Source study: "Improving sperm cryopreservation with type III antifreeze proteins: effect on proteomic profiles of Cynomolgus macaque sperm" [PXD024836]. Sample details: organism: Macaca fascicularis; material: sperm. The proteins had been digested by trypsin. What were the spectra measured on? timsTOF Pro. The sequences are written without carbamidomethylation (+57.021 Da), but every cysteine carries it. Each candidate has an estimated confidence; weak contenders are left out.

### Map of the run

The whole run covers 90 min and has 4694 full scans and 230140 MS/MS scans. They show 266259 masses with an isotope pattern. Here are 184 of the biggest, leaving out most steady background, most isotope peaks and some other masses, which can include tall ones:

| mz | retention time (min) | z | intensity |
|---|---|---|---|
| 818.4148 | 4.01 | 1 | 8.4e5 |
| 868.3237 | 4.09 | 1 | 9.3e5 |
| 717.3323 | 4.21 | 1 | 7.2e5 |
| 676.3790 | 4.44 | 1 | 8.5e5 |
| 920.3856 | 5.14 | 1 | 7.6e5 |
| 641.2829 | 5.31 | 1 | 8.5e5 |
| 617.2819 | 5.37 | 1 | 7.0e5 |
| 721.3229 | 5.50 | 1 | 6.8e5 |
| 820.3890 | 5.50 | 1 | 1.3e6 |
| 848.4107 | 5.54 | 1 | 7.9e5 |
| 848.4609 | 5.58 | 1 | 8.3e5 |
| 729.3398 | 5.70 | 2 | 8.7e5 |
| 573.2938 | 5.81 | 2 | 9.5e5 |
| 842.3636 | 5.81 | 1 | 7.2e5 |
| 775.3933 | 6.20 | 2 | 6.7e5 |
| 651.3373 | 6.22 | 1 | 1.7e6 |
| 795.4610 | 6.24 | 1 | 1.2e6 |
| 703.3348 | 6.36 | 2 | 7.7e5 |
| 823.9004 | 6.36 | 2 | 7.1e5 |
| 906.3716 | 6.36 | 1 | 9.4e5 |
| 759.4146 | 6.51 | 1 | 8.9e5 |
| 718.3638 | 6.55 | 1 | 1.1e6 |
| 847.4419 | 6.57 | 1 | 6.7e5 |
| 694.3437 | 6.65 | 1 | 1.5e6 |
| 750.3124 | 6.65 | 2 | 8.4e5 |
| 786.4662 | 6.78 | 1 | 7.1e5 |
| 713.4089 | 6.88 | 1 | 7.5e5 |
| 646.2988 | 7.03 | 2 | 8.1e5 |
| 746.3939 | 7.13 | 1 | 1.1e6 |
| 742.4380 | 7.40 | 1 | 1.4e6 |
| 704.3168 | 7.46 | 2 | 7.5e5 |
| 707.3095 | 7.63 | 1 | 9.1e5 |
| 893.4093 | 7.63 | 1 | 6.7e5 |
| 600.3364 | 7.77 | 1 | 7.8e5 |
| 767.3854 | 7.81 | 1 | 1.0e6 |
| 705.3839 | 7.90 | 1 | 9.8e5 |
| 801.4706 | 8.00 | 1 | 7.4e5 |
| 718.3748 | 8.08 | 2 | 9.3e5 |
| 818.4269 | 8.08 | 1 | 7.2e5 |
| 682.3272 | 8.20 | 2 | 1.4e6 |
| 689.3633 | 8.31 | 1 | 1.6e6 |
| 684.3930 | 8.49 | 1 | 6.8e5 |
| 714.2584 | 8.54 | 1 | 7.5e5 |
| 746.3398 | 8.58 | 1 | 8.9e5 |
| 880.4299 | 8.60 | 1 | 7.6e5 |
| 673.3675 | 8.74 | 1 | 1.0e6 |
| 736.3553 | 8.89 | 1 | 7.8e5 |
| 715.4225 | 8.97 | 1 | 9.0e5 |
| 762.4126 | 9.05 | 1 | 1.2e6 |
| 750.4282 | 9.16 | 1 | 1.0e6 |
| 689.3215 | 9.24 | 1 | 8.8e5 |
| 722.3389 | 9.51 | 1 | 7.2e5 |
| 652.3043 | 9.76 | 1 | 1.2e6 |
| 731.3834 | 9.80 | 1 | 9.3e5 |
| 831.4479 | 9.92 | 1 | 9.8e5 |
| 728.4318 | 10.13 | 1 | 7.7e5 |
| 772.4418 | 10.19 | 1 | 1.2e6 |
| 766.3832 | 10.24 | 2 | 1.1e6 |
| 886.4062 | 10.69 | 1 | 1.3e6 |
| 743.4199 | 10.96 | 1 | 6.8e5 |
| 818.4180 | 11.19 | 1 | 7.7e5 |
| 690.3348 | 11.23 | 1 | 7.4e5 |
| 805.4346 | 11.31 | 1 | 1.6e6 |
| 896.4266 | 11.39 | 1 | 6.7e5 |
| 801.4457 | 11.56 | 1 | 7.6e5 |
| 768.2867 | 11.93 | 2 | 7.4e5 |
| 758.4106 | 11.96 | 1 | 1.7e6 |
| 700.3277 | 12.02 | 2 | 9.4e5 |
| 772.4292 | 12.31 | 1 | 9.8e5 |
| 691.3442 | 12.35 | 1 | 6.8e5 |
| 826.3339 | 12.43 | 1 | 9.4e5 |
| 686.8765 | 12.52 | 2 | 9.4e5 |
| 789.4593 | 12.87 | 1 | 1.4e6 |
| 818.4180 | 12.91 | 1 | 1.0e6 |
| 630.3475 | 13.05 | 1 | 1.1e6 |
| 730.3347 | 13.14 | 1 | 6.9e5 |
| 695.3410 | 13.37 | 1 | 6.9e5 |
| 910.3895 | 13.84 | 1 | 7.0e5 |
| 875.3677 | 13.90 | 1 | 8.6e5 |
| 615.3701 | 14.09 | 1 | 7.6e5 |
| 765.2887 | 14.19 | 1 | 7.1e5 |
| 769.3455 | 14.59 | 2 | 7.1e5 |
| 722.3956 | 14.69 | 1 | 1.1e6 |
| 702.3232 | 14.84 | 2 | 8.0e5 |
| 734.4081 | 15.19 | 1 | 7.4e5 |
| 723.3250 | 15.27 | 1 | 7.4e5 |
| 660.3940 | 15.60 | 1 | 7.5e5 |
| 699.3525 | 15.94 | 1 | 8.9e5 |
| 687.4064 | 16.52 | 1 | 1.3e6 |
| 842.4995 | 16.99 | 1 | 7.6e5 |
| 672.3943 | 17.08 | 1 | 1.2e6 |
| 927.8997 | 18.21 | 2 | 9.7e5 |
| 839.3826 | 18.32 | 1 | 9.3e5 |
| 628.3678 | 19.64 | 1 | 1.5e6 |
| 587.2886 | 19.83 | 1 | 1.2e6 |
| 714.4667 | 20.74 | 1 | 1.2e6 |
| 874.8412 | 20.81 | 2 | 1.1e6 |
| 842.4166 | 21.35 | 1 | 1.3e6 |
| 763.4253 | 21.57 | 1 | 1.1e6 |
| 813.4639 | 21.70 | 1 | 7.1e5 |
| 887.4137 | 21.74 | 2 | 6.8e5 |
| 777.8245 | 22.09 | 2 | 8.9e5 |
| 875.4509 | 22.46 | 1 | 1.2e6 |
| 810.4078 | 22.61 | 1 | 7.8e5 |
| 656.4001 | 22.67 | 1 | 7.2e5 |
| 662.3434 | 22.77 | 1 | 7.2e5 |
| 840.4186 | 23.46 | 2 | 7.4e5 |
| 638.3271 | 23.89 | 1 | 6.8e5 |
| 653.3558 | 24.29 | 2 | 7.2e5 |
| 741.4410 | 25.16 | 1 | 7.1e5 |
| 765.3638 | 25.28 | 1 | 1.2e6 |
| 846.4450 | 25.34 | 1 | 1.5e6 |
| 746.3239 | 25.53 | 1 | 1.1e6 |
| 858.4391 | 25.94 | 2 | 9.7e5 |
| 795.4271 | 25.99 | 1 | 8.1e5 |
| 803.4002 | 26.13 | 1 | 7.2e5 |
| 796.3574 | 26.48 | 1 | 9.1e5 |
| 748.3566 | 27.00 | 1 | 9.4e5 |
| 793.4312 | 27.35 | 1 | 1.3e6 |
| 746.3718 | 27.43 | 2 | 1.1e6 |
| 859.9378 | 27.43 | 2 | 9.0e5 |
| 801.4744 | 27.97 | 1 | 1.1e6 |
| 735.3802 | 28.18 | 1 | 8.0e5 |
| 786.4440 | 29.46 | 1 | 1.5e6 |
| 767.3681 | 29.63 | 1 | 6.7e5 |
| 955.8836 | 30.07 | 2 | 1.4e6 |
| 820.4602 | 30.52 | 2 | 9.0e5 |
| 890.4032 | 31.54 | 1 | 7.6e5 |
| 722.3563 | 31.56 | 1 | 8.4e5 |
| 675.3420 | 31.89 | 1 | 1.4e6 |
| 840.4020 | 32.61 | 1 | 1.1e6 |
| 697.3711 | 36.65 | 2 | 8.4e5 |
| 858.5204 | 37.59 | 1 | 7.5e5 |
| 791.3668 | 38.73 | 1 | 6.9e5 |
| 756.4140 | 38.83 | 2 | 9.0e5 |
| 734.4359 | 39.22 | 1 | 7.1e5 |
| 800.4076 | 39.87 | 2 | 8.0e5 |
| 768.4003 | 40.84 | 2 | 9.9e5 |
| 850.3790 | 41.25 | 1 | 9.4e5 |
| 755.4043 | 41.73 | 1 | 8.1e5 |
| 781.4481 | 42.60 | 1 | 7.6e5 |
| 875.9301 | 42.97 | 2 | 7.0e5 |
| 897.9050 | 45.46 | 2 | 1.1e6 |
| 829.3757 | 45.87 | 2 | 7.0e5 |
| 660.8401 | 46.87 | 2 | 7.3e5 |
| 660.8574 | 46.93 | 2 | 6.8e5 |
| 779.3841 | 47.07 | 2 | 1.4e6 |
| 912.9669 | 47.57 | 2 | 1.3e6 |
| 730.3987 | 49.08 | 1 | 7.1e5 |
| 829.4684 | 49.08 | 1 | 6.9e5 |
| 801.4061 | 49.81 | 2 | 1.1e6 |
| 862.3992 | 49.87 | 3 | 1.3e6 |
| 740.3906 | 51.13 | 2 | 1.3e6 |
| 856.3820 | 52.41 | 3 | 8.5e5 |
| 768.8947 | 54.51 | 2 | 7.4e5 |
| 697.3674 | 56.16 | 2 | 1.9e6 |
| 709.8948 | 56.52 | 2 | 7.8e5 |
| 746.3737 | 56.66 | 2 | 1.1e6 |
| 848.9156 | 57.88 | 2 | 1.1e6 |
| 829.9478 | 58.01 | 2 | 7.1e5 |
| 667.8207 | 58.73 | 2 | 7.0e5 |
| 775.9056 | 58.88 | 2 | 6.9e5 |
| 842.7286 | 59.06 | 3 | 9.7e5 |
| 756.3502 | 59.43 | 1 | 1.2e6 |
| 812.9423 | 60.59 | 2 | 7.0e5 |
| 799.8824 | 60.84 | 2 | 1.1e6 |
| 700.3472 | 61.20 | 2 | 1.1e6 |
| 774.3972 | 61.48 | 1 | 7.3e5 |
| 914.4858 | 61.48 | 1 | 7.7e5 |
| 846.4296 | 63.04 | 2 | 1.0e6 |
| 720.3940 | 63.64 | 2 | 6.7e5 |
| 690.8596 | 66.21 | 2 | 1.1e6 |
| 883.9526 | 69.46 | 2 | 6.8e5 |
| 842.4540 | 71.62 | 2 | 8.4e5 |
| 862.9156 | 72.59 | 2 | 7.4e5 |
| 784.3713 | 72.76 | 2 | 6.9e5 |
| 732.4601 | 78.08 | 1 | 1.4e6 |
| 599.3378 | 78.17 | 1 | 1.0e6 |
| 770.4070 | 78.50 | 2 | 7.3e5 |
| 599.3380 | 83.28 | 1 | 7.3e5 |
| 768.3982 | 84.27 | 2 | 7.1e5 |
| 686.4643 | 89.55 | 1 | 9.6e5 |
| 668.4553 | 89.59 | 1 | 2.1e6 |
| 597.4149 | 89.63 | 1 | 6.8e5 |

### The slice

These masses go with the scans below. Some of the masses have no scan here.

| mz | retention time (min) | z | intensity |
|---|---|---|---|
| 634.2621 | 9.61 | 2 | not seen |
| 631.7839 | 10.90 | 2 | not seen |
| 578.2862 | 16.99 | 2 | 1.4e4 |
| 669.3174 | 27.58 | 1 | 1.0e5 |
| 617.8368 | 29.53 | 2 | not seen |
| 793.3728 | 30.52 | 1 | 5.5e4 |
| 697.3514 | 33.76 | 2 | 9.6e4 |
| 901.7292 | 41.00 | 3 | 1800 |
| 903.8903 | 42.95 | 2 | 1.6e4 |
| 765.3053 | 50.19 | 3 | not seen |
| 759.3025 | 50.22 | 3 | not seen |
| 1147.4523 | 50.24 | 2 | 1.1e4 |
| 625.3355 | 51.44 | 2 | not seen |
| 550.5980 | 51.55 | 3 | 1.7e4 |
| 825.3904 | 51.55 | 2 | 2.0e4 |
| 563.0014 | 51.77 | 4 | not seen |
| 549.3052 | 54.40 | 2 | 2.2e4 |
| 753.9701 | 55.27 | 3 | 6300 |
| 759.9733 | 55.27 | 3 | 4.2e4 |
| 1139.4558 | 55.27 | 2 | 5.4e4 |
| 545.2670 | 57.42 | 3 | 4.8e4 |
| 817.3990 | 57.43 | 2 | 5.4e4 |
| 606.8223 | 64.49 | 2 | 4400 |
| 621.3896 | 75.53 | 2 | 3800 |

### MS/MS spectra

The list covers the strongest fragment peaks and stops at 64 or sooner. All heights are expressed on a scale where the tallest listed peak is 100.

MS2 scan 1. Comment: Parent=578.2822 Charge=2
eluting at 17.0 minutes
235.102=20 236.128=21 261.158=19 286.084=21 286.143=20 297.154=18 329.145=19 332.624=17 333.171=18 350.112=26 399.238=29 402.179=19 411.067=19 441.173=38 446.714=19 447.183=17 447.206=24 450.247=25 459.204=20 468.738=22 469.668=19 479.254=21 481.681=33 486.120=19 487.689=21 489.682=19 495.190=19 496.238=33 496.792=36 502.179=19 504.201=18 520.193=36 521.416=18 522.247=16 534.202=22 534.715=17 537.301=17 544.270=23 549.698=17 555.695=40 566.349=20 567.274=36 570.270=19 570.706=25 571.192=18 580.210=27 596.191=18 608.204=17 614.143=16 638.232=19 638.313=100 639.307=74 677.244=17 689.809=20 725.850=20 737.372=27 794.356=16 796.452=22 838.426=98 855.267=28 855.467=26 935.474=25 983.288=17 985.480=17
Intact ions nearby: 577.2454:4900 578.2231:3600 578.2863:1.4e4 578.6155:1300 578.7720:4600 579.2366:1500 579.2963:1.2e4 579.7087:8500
Possible sequences: {"YGPTVAAYADK": 0.99}
Ions assigned: y3 = 333.17, y4 = 496.24, y5 = 567.27, y6 = 638.31, y7 = 737.37, y8 = 838.43, y9 = 935.47

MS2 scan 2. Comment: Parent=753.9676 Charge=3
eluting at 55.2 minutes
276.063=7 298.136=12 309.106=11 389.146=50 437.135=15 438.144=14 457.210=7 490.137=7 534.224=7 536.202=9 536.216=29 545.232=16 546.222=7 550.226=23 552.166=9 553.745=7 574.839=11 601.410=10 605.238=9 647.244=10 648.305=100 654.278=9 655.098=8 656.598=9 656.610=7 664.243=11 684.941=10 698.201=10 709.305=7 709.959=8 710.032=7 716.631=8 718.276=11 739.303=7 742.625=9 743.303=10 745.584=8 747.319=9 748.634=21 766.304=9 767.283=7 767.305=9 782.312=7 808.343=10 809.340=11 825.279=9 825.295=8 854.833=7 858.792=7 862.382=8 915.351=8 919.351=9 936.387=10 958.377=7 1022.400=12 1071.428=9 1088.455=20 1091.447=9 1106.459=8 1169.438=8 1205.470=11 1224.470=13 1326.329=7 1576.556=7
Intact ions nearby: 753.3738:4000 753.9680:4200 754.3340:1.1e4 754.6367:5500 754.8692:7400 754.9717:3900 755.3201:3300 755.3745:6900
Possible sequences: {"DCIFCELTDST[Dehydrated]QCPGTSMR": 0.20, "DCIFCELTDS[Dehydrated]TQCPGTSMR": 0.15}
Ions assigned for the leading candidate: b2 = 276.06, b3 = 389.15, y5-NH3 = 534.22, b4 = 536.22, y10-NH3²⁺ = 545.23, IFCE internal = 550.23, y10²⁺ = 553.75, y6 = 648.31, y13-H2O²⁺ = 709.31, y7 = 808.34, b6 = 825.30, y8 = 936.39, y10-H2O = 1088.46, y10 = 1106.46

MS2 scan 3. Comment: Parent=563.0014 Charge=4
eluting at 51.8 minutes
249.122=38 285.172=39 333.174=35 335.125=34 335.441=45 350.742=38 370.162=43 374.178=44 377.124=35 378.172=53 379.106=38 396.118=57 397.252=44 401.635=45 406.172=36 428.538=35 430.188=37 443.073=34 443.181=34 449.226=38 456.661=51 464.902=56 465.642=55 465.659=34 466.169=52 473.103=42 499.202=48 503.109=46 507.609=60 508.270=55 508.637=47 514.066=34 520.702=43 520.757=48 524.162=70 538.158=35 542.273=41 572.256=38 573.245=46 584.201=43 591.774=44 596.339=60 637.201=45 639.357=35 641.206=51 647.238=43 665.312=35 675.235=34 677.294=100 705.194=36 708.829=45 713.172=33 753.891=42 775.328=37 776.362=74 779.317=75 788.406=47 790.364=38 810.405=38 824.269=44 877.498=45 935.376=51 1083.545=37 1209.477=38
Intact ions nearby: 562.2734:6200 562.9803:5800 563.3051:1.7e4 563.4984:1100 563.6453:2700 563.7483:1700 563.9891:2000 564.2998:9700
Possible sequences: no confident match

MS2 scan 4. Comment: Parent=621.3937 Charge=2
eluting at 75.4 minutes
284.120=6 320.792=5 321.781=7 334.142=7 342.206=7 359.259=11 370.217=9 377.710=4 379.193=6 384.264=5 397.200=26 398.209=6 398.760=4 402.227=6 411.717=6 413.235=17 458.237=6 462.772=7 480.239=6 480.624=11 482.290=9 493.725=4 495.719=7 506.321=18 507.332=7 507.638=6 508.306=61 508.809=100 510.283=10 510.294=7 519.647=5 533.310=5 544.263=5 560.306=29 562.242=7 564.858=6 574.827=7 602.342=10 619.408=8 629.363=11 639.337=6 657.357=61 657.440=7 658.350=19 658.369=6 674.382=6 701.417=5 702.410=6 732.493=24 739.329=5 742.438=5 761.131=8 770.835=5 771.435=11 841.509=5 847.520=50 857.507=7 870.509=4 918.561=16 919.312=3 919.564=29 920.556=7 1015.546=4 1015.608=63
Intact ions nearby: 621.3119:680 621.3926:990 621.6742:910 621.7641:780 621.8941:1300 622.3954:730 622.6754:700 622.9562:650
Possible sequences: {"IIPADIIFIVK": 0.99}
Ions assigned: PAD internal = 284.12, y3 = 359.26, ADII internal = 413.24, a5 = 482.29, y4 = 506.32, y9²⁺ = 508.31, PADII internal = 510.28, b5 = 510.29, y10²⁺ = 564.86, y5 = 619.41, PADIIF internal = 657.36, y6 = 732.49, y7 = 847.52, y8 = 918.56, y9 = 1015.61

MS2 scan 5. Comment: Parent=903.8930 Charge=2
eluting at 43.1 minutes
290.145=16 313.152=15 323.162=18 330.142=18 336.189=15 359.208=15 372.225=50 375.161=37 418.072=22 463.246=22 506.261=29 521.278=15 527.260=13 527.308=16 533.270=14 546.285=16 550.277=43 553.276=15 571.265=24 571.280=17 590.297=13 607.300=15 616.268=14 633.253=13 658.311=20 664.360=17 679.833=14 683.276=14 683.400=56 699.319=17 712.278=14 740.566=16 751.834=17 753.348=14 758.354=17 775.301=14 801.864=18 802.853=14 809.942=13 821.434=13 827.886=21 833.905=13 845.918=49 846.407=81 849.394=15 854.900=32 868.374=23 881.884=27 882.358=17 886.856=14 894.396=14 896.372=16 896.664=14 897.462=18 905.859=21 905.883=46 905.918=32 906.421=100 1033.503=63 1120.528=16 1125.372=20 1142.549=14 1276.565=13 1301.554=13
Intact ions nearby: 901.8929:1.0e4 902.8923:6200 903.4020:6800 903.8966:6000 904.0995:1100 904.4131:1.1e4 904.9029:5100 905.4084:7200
Possible sequences: {"GFTSLTS[Phospho]PDGTLSGASTK": 0.55, "GFTSLT[Phospho]SPDGTLSGASTK": 0.20}
Ions assigned for the leading candidate: b4-H2O = 375.16, y5 = 463.25, b5 = 506.26, y6 = 550.28, b6 = 607.30, y14-NH3²⁺ = 699.32, y16²⁺ = 801.86, y9 = 821.43, precursor-H3PO4²⁺ = 854.90, y11 = 1033.50, y13 = 1301.55

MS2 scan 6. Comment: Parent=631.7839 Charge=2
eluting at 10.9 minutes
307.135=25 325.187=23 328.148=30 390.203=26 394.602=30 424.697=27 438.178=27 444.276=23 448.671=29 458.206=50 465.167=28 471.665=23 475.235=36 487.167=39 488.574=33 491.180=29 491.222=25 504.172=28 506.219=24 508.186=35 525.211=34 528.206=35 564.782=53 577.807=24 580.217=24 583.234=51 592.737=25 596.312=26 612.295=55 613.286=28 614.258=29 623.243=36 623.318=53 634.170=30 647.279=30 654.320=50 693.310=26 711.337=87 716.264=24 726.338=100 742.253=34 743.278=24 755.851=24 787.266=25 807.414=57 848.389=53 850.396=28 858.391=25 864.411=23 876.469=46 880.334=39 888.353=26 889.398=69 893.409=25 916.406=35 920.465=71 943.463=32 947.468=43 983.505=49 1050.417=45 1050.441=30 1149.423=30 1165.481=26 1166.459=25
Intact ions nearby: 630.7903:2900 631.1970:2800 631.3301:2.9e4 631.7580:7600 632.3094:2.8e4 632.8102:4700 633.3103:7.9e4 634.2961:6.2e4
Possible sequences: {"GEEVHGTSGSFR": 0.80}
Ions assigned: y8²⁺ = 424.70, y6 = 654.32, y7 = 711.34, y8 = 848.39, y9 = 947.47

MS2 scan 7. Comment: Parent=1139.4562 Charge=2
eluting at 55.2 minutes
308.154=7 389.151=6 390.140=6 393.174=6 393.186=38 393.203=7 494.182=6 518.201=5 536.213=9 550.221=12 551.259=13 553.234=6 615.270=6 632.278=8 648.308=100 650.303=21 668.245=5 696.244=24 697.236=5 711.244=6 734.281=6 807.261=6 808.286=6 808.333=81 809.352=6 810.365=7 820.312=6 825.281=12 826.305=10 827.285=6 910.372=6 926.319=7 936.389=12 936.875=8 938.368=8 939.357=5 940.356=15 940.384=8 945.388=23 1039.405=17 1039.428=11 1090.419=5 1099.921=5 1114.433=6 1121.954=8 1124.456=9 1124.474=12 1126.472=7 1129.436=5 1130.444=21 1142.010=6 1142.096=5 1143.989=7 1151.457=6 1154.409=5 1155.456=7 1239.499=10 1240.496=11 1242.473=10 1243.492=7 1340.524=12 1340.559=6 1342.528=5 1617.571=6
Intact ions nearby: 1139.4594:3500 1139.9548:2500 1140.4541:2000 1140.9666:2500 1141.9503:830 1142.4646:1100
Possible sequences: {"DCIFCELTDSTQCPGTSMR": 0.99}
Ions assigned: b3 = 389.15, TQC internal = 390.14, y3 = 393.19, b4-H2O = 518.20, b4 = 536.21, y5 = 551.26, y6 = 648.31, a5 = 668.25, b5 = 696.24, b6-H2O = 807.26, y7 = 808.33, b6 = 825.28, a7 = 910.37, y8 = 936.39, y16-NH3²⁺ = 936.88, b7 = 938.37, y16²⁺ = 945.39, b8 = 1039.43, y10 = 1124.47, precursor-H2O²⁺ = 1130.44, y11 = 1239.50, y11 isotope = 1240.50, y12 = 1340.56, b11 = 1342.53

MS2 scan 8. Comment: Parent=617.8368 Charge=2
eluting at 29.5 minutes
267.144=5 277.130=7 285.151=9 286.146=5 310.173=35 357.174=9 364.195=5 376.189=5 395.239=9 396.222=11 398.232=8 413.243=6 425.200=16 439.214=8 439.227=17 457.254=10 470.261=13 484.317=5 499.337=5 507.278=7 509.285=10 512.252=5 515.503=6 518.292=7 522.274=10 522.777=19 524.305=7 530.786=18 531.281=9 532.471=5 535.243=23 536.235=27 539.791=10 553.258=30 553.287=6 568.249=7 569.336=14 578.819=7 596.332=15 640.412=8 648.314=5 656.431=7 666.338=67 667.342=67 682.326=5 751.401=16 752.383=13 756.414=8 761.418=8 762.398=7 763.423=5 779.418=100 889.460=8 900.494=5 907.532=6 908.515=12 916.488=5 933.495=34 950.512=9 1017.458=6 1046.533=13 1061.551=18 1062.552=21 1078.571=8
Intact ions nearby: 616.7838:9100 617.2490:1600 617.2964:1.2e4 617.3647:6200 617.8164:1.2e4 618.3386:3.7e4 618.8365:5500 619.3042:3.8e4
Possible sequences: {"GVQK[Carbamyl]ILQDYK": 0.90}
Ions assigned: b3-H2O = 267.14, b3 = 285.15, y2 = 310.17, LQD internal = 357.17, QK[Carbamyl]I internal = 413.24, y3 = 425.20, b4-NH3 = 439.23, y8-H2O²⁺ = 530.79, y8-NH3²⁺ = 531.28, y4-H2O = 535.24, y4-NH3 = 536.24, y8²⁺ = 539.79, y4 = 553.26, b5 = 569.34, y5 = 666.34, y6-H2O = 761.42, y6-NH3 = 762.40, y6 = 779.42, y7-NH3 = 933.50, y7 = 950.51, y8-NH3 = 1061.55, y8-NH3 isotope = 1062.55, y8 = 1078.57

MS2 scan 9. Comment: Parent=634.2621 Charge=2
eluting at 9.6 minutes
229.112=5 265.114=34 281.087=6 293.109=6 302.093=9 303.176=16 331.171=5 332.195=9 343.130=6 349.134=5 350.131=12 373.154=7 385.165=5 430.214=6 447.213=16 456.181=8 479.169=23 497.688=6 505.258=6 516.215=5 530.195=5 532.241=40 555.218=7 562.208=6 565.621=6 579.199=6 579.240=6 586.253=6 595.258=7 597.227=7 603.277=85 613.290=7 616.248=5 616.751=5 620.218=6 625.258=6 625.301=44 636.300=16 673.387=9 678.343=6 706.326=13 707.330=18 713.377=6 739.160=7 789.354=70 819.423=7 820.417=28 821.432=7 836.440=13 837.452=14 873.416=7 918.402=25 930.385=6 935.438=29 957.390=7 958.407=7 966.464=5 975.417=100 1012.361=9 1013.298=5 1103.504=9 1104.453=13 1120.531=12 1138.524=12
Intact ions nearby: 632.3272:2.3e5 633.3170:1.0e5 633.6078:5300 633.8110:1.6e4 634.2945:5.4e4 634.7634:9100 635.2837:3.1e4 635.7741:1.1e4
Possible sequences: {"YEGEWANDQR": 0.99}
Ions assigned: a2 = 265.11, b2 = 293.11, y2 = 303.18, b3 = 350.13, b4 = 479.17, y4 = 532.24, y5-NH3 = 586.25, y5 = 603.28, precursor-H2O²⁺ = 625.26, y6 = 789.35, y7 = 918.40, y8 = 975.42, y9 = 1104.45

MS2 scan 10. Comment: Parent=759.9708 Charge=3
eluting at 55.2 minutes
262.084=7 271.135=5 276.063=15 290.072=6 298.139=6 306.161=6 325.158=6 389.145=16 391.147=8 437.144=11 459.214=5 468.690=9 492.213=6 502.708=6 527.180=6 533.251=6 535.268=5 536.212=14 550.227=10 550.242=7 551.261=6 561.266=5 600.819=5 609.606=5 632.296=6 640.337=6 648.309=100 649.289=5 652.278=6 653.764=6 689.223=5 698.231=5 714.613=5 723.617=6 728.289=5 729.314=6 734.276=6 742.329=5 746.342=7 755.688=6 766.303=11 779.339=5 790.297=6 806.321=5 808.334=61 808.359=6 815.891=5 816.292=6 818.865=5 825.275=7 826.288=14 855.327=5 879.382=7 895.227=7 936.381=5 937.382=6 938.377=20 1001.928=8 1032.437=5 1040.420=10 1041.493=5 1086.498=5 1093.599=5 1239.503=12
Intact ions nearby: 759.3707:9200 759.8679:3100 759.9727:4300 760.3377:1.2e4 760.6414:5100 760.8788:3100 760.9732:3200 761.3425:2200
Same neutral mass as scan 7, in a different charge state and at about the same time. Shared peaks include that scan's b3, b4, b6, b7, y5, y6, y7 and y11.
Possible sequences: {"DCIFCELTDSTQCPGTSMR": 0.99}
Ions assigned: b2 = 276.06, y2 = 306.16, b3 = 389.15, FCE internal = 437.14, y5-H2O = 533.25, b4 = 536.21, IFCE internal = 550.23, y5 = 551.26, y6 = 648.31, y7 = 808.33, b6 = 825.28, y16-H2O²⁺ = 936.38, b7 = 938.38, y17²⁺ = 1001.93, y11 = 1239.50

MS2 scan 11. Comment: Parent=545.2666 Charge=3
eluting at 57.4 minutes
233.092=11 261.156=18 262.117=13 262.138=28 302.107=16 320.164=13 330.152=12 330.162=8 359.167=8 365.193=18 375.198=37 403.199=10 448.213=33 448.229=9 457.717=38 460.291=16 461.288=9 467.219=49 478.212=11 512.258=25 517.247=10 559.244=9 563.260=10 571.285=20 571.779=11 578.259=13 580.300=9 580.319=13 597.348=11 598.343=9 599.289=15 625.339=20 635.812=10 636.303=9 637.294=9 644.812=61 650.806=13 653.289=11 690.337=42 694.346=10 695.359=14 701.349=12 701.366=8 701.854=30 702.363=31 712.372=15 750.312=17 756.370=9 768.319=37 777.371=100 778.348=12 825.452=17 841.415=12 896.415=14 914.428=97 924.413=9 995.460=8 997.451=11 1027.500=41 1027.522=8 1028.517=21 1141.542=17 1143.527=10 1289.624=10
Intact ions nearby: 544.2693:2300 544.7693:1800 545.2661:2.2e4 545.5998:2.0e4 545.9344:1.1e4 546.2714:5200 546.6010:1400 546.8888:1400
Possible sequences: {"TMLFNIHSLEWDK": 0.99}
Ions assigned: b2 = 233.09, LF internal = 261.16, FN internal = 262.12, y2 = 262.14, SLE internal = 330.16, LFN internal = 375.20, y3 = 448.21, y7²⁺ = 457.72, HSLE internal = 467.22, FNIH internal = 512.26, y4-H2O = 559.24, y9²⁺ = 571.29, y10-H2O²⁺ = 635.81, y10-NH3²⁺ = 636.30, y10²⁺ = 644.81, y5 = 690.34, y11²⁺ = 701.37, b6-H2O = 702.36, y6 = 777.37, y7-H2O = 896.42, y7 = 914.43, y8 = 1027.52, y9 = 1141.54

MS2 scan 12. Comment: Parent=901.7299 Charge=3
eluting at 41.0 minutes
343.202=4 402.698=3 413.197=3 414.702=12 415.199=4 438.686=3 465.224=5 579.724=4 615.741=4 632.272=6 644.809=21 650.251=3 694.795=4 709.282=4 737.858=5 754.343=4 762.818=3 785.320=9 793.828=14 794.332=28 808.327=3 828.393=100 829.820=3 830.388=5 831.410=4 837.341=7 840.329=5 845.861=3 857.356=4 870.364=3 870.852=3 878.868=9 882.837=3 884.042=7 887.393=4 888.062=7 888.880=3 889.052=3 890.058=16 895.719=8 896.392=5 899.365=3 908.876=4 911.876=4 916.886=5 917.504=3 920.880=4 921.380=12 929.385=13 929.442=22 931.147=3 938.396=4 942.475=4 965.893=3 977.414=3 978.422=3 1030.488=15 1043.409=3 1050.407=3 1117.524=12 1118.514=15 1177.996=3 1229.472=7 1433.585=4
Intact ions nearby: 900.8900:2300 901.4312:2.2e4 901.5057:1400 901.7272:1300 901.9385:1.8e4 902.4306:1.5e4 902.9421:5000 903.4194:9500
Possible sequences: {"DLGHPAYCEDAWK[Carbamyl]STTPVCEAPR": 0.90}
Ions assigned: y3 = 343.20, y7²⁺ = 414.70, y8²⁺ = 465.22, b10²⁺ = 579.72, y5 = 632.27, y11²⁺ = 644.81, y12²⁺ = 737.86, b7 = 754.34, b13-NH3²⁺ = 785.32, b13²⁺ = 793.83, y7 = 828.39, b14²⁺ = 837.34, b15-H2O²⁺ = 878.87, precursor-H2O³⁺ = 895.72, b16-H2O²⁺ = 929.39, y8 = 929.44, b16²⁺ = 938.40, b17-NH3²⁺ = 978.42, y9 = 1030.49, b9 = 1043.41, y10 = 1117.52, b11 = 1229.47

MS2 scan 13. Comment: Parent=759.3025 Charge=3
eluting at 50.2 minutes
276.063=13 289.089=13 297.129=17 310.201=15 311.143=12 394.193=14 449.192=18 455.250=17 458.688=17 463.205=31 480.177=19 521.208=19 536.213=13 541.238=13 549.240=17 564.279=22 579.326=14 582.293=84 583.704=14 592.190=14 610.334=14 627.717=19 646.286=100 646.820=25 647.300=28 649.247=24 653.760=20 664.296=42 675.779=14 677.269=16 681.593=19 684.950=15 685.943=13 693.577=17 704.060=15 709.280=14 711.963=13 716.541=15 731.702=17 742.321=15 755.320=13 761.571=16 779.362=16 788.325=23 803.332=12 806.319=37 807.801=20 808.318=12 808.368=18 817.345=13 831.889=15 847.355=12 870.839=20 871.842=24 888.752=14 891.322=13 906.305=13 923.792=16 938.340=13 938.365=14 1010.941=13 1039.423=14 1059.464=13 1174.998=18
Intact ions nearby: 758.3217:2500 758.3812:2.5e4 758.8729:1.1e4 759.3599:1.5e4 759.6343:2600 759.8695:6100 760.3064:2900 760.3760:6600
Possible sequences: {"DCIFCELTDSTQCPGT[Dehydrated]SM[Oxidation]R": 0.25, "DCIFCELTDSTQCPGTS[Dehydrated]M[Oxidation]R": 0.15}
Ions assigned for the leading candidate: b2 = 276.06, y8-H2O²⁺ = 458.69, b4 = 536.21, y5 = 549.24, y6-CH4SO = 582.29, y6 = 646.29, y7-CH4SO = 742.32, y7-H2O = 788.33, y7 = 806.32, y15²⁺ = 870.84, b7 = 938.37, b8 = 1039.42

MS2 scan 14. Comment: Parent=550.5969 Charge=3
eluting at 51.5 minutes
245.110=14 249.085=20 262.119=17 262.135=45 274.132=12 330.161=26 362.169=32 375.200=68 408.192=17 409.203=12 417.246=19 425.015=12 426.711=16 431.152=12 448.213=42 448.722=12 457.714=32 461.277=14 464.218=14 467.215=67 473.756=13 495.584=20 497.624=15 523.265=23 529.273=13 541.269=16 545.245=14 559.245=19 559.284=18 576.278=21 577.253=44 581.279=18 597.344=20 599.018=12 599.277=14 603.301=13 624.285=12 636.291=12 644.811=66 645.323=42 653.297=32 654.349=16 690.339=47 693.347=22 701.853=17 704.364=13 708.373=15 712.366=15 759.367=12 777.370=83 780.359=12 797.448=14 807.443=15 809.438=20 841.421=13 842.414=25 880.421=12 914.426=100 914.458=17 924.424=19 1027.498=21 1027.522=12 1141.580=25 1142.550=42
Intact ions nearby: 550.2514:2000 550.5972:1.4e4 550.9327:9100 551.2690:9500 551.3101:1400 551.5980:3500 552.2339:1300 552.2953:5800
Relative to scan 11, this peptide measures about 15.99 Da heavier. Recurring here: scan 11's y2, y3, y5, y6, y7, y7²⁺, y8 and y10²⁺. Moved by the same mass: that scan's b2 to 249.09.
Possible sequences: {"TM[Oxidation]LFNIHSLEWDK": 0.99}
Ions assigned: y2-NH3 = 245.11, b2 = 249.09, y2 = 262.14, SLE internal = 330.16, b3 = 362.17, LFN internal = 375.20, M[Oxidation]LF internal = 408.19, EWD internal = 431.15, y3 = 448.21, y7²⁺ = 457.71, HSLE internal = 467.22, y4-H2O = 559.25, b5-CH4SO = 559.28, y4 = 577.25, y10-NH3²⁺ = 636.29, y10²⁺ = 644.81, y5 = 690.34, y6-H2O = 759.37, y6 = 777.37, y7 = 914.43, y8 = 1027.52

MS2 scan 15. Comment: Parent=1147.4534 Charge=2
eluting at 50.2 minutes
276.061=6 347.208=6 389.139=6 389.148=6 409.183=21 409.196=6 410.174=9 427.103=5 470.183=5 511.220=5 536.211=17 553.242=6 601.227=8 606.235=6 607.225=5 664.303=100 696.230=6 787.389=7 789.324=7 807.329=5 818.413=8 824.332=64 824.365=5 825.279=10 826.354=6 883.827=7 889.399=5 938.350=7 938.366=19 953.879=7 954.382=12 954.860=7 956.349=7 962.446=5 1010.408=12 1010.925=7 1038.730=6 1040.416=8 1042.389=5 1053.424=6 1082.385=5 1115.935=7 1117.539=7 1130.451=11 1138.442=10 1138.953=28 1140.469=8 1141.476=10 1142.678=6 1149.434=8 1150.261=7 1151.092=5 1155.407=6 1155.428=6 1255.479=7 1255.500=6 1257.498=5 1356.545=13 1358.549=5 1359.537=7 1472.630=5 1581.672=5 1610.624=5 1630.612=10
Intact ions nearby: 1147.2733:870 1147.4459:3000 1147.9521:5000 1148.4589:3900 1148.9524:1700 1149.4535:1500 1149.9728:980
Relative to scan 7, this peptide measures about 15.99 Da heavier. Recurring here: scan 7's b3, b4, b5, b6 and b7. Shifted by that mass: that scan's y3 to 409.18, y6 to 664.30, y7 to 824.33, y10 to 1140.47, y11 to 1255.50.
Possible sequences: {"DCIFCELTDSTQCPGTSM[Oxidation]R": 0.99}
Ions assigned: b2 = 276.06, b3 = 389.15, y3 = 409.18, b4 = 536.21, y6 = 664.30, b5 = 696.23, y7 = 824.33, b6 = 825.28, b7 = 938.37, y9 = 1053.42, precursor-H2O²⁺ = 1138.44, precursor-NH3²⁺ = 1138.95, y10 = 1140.47, y10 isotope = 1141.48, y11 = 1255.50, y12 = 1356.55, y14-NH3 = 1581.67, b13 = 1630.61

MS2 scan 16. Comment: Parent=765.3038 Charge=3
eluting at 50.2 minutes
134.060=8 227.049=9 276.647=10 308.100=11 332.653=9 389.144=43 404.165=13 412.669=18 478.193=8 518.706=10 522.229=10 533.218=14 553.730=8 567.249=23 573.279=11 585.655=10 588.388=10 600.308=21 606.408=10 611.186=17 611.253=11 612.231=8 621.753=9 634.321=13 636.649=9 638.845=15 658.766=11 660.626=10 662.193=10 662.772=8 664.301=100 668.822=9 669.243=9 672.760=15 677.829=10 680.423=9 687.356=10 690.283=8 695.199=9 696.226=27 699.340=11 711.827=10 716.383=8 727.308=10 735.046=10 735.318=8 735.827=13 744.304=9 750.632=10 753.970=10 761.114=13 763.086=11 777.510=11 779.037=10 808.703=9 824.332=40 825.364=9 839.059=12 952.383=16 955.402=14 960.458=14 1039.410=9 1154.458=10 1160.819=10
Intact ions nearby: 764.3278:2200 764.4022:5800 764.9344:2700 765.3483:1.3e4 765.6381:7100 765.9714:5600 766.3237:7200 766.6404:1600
The same neutral mass as scan 15, in a different charge state and at about the same time. Recurring here: scan 15's b3, y6 and y7.
Possible sequences: {"DCIFCELTDSTQCPGTSM[Oxidation]R": 0.90}
Ions assigned: y6²⁺ = 332.65, b3 = 389.14, y7²⁺ = 412.67, y9-NH3²⁺ = 518.71, y5 = 567.25, y6 = 664.30, y13²⁺ = 735.32, y13²⁺ isotope = 735.83, y7 = 824.33, y8 = 952.38, b8 = 1039.41

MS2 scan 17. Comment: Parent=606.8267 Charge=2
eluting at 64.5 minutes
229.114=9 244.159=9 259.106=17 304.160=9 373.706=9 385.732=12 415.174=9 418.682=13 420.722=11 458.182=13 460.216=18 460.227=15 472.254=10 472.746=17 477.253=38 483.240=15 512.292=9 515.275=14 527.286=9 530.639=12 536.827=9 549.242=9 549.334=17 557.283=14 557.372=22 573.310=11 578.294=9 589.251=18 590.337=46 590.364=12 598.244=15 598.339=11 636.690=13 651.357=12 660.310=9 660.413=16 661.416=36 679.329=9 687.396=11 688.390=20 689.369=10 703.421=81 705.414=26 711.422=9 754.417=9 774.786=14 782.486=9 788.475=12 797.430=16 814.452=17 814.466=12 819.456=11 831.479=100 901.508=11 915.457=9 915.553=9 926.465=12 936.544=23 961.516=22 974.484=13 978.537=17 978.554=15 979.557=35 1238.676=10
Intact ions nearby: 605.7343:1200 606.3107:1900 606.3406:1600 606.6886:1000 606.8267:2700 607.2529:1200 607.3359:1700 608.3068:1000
Possible sequences: {"SFFQLLMK[Carbamyl]R": 0.90}
Ions assigned: y3-NH3 = 460.23, y3 = 477.25, y4-NH3 = 573.31, y4 = 590.34, y5 = 703.42, y6-NH3 = 814.45, y6 = 831.48, y7-NH3 = 961.52, y7 = 978.55

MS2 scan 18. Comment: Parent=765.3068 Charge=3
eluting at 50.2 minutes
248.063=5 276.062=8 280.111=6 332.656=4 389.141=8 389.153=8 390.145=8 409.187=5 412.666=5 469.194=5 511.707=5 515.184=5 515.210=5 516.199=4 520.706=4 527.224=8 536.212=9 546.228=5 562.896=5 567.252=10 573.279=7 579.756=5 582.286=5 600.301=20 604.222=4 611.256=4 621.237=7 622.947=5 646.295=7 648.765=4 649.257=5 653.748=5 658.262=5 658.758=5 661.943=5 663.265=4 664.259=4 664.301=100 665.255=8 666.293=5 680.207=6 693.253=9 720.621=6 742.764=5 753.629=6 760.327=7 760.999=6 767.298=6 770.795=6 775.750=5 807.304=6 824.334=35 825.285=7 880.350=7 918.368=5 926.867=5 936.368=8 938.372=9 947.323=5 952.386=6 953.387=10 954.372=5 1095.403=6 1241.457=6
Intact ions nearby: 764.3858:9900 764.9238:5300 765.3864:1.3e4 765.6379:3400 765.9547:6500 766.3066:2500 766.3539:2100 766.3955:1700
Same neutral mass as scan 15, at another charge and at about the same time. Shared peaks include that scan's b2, b3, b4, b6, b7, y3, y6 and y7.
Possible sequences: {"DCIFCELTDSTQCPGTSM[Oxidation]R": 0.99}
Ions assigned: b2 = 276.06, y6²⁺ = 332.66, b3 = 389.15, y3 = 409.19, y7²⁺ = 412.67, y9²⁺ = 527.22, b4 = 536.21, y5 = 567.25, y6-H2O = 646.30, y6 = 664.30, y7-NH3 = 807.30, y7 = 824.33, b6 = 825.29, b7 = 938.37, y8 = 952.39, y16²⁺ = 953.39, b10 = 1241.46

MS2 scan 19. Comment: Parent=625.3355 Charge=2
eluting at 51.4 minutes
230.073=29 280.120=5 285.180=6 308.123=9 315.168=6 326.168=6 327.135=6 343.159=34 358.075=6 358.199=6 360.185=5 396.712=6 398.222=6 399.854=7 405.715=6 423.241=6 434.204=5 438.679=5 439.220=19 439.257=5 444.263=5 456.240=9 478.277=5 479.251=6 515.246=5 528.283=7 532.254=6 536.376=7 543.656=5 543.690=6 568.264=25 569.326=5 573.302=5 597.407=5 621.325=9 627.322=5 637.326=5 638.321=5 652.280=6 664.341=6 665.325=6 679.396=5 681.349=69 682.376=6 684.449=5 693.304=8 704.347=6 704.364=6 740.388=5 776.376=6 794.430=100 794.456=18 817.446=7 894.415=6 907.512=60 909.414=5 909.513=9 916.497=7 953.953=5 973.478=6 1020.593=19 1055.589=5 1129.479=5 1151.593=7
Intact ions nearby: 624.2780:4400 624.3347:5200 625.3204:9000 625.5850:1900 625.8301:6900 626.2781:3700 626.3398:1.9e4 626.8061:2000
Possible sequences: {"NDLLLLETYR": 0.99}
Ions assigned: b2 = 230.07, b3 = 343.16, b4-NH3 = 439.22, b4 = 456.24, y4 = 568.26, b5 = 569.33, y5 = 681.35, y6 = 794.43, y7 = 907.51, y8 = 1020.59

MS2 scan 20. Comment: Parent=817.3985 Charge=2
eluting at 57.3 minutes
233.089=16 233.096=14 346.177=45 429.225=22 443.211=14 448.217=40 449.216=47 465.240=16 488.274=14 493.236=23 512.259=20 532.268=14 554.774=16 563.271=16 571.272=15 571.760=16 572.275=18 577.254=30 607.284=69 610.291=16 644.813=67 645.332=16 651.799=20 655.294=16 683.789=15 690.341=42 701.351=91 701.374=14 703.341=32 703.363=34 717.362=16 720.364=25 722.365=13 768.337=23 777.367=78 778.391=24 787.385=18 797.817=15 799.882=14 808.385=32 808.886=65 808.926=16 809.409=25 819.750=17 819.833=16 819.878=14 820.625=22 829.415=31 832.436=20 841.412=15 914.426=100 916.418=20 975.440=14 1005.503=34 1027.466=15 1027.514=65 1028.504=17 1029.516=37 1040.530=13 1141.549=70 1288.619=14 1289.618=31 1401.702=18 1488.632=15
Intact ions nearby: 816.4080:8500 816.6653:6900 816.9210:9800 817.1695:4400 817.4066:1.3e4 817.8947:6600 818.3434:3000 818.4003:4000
The same neutral mass as scan 11, at another charge and at about the same time. Recurring here: scan 11's y5, y6, y7, y8, y9, y9²⁺, y10²⁺ and y11²⁺.
Possible sequences: {"TMLFNIHSLEWDK": 0.99}
Ions assigned: b2 = 233.10, b3 = 346.18, b7²⁺ = 429.23, y3 = 448.22, b4 = 493.24, FNIH internal = 512.26, y9²⁺ = 571.27, y4 = 577.25, b5 = 607.28, y10²⁺ = 644.81, y5 = 690.34, y11²⁺ = 701.35, b6-NH3 = 703.34, b6 = 720.36, y6 = 777.37, precursor-H2O²⁺ = 808.39, precursor-NH3²⁺ = 808.89, y7 = 914.43, y8 = 1027.51, b9-NH3 = 1040.53, y9 = 1141.55, y10 = 1288.62, y11 = 1401.70

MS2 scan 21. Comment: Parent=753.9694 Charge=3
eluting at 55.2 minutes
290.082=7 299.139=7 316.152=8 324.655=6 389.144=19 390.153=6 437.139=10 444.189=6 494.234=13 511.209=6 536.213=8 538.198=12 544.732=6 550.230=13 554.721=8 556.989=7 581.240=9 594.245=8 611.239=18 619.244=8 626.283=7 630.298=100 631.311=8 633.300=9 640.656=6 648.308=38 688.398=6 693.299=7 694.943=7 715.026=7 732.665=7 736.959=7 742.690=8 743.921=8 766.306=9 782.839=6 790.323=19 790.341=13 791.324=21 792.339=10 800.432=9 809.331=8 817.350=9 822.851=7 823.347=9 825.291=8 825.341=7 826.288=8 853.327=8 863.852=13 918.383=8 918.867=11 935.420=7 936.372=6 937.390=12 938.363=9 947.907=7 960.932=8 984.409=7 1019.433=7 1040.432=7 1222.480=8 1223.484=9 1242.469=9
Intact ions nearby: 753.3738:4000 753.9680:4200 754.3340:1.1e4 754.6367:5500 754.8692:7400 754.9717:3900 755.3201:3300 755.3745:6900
Possible sequences: unknown

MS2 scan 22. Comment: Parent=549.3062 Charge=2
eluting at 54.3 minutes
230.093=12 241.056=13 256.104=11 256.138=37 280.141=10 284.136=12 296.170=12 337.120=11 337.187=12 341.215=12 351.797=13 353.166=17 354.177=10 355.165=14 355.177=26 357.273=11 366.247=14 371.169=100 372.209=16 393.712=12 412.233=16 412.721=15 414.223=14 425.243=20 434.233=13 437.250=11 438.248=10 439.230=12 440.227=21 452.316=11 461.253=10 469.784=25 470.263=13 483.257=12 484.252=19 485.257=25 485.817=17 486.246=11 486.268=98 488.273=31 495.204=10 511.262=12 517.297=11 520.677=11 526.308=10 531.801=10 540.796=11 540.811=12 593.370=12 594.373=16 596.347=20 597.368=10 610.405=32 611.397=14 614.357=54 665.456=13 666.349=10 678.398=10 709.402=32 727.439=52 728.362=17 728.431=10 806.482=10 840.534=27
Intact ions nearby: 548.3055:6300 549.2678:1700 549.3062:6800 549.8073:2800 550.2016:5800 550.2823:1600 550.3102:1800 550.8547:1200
Possible sequences: {"CPLLKPWAL": 0.98}
Ions assigned: a2 = 230.09, b3 = 371.17, b7-H2O²⁺ = 439.23, PLLK internal = 452.32, b4 = 484.25, y4 = 486.27, precursor-NH3²⁺ = 540.80, y5 = 614.36, b6 = 709.40, y6 = 727.44

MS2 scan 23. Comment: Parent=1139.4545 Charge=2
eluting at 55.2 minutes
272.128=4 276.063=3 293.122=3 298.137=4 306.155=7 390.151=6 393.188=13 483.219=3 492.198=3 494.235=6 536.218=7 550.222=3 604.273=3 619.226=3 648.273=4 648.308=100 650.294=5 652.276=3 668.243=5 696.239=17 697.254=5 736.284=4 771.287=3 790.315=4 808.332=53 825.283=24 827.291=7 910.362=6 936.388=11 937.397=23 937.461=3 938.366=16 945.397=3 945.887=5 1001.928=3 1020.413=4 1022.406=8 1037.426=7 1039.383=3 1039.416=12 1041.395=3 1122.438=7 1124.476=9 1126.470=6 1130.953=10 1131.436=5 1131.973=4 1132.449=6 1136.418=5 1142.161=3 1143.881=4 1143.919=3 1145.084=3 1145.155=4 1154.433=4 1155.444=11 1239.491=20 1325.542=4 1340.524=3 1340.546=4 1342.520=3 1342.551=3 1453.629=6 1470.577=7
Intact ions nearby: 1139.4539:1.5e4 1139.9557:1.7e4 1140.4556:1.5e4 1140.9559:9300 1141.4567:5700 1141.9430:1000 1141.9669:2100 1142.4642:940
Same precursor as scan 7 and at about the same time. Recurring here: scan 7's y3, y6, y7, y8, y10, y11, y12 and y16²⁺.
Possible sequences: {"DCIFCELTDSTQCPGTSMR": 0.99}
Ions assigned: b2 = 276.06, y2 = 306.16, y3 = 393.19, y4 = 494.24, b4 = 536.22, y6 = 648.31, a5 = 668.24, b5 = 696.24, y7-H2O = 790.32, y7 = 808.33, b6 = 825.28, y8 = 936.39, b7 = 938.37, y16²⁺ = 945.40, y17²⁺ = 1001.93, y9-NH3 = 1020.41, b8 = 1039.42, y10 = 1124.48, precursor-NH3²⁺ = 1130.95, b9-H2O = 1136.42, b9 = 1154.43, y11 = 1239.49, y12 = 1340.55, b11 = 1342.52, y13 = 1453.63, b12 = 1470.58

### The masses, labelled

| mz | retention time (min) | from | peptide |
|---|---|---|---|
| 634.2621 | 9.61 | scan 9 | YEGEWANDQR |
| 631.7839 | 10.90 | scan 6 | GEEVHGTSGSFR (uncertain) |
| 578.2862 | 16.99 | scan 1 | YGPTVAAYADK |
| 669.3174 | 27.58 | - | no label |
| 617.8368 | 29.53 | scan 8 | GVQK[Carbamyl]ILQDYK |
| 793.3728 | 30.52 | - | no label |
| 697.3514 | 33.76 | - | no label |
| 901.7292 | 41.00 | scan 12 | DLGHPAYCEDAWK[Carbamyl]STTPVCEAPR |
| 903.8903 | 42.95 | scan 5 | GFTSLTS[Phospho]PDGTLSGASTK (uncertain) |
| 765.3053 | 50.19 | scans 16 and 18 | DCIFCELTDSTQCPGTSM[Oxidation]R |
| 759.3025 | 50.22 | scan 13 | DCIFCELTDSTQCPGT[Dehydrated]SM[Oxidation]R (only a guess) |
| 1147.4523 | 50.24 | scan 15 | DCIFCELTDSTQCPGTSM[Oxidation]R |
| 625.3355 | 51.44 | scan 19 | NDLLLLETYR |
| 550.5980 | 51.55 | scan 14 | TM[Oxidation]LFNIHSLEWDK |
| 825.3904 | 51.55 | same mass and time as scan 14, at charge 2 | TM[Oxidation]LFNIHSLEWDK |
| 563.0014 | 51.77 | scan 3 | no label |
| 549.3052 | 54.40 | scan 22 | CPLLKPWAL |
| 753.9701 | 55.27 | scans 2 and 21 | DCIFCELTDST[Dehydrated]QCPGTSMR (only a guess) |
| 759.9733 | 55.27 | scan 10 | DCIFCELTDSTQCPGTSMR |
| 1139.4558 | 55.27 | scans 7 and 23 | DCIFCELTDSTQCPGTSMR |
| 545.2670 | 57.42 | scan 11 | TMLFNIHSLEWDK |
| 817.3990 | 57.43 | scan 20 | TMLFNIHSLEWDK |
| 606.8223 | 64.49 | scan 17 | SFFQLLMK[Carbamyl]R |
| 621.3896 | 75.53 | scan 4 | IIPADIIFIVK |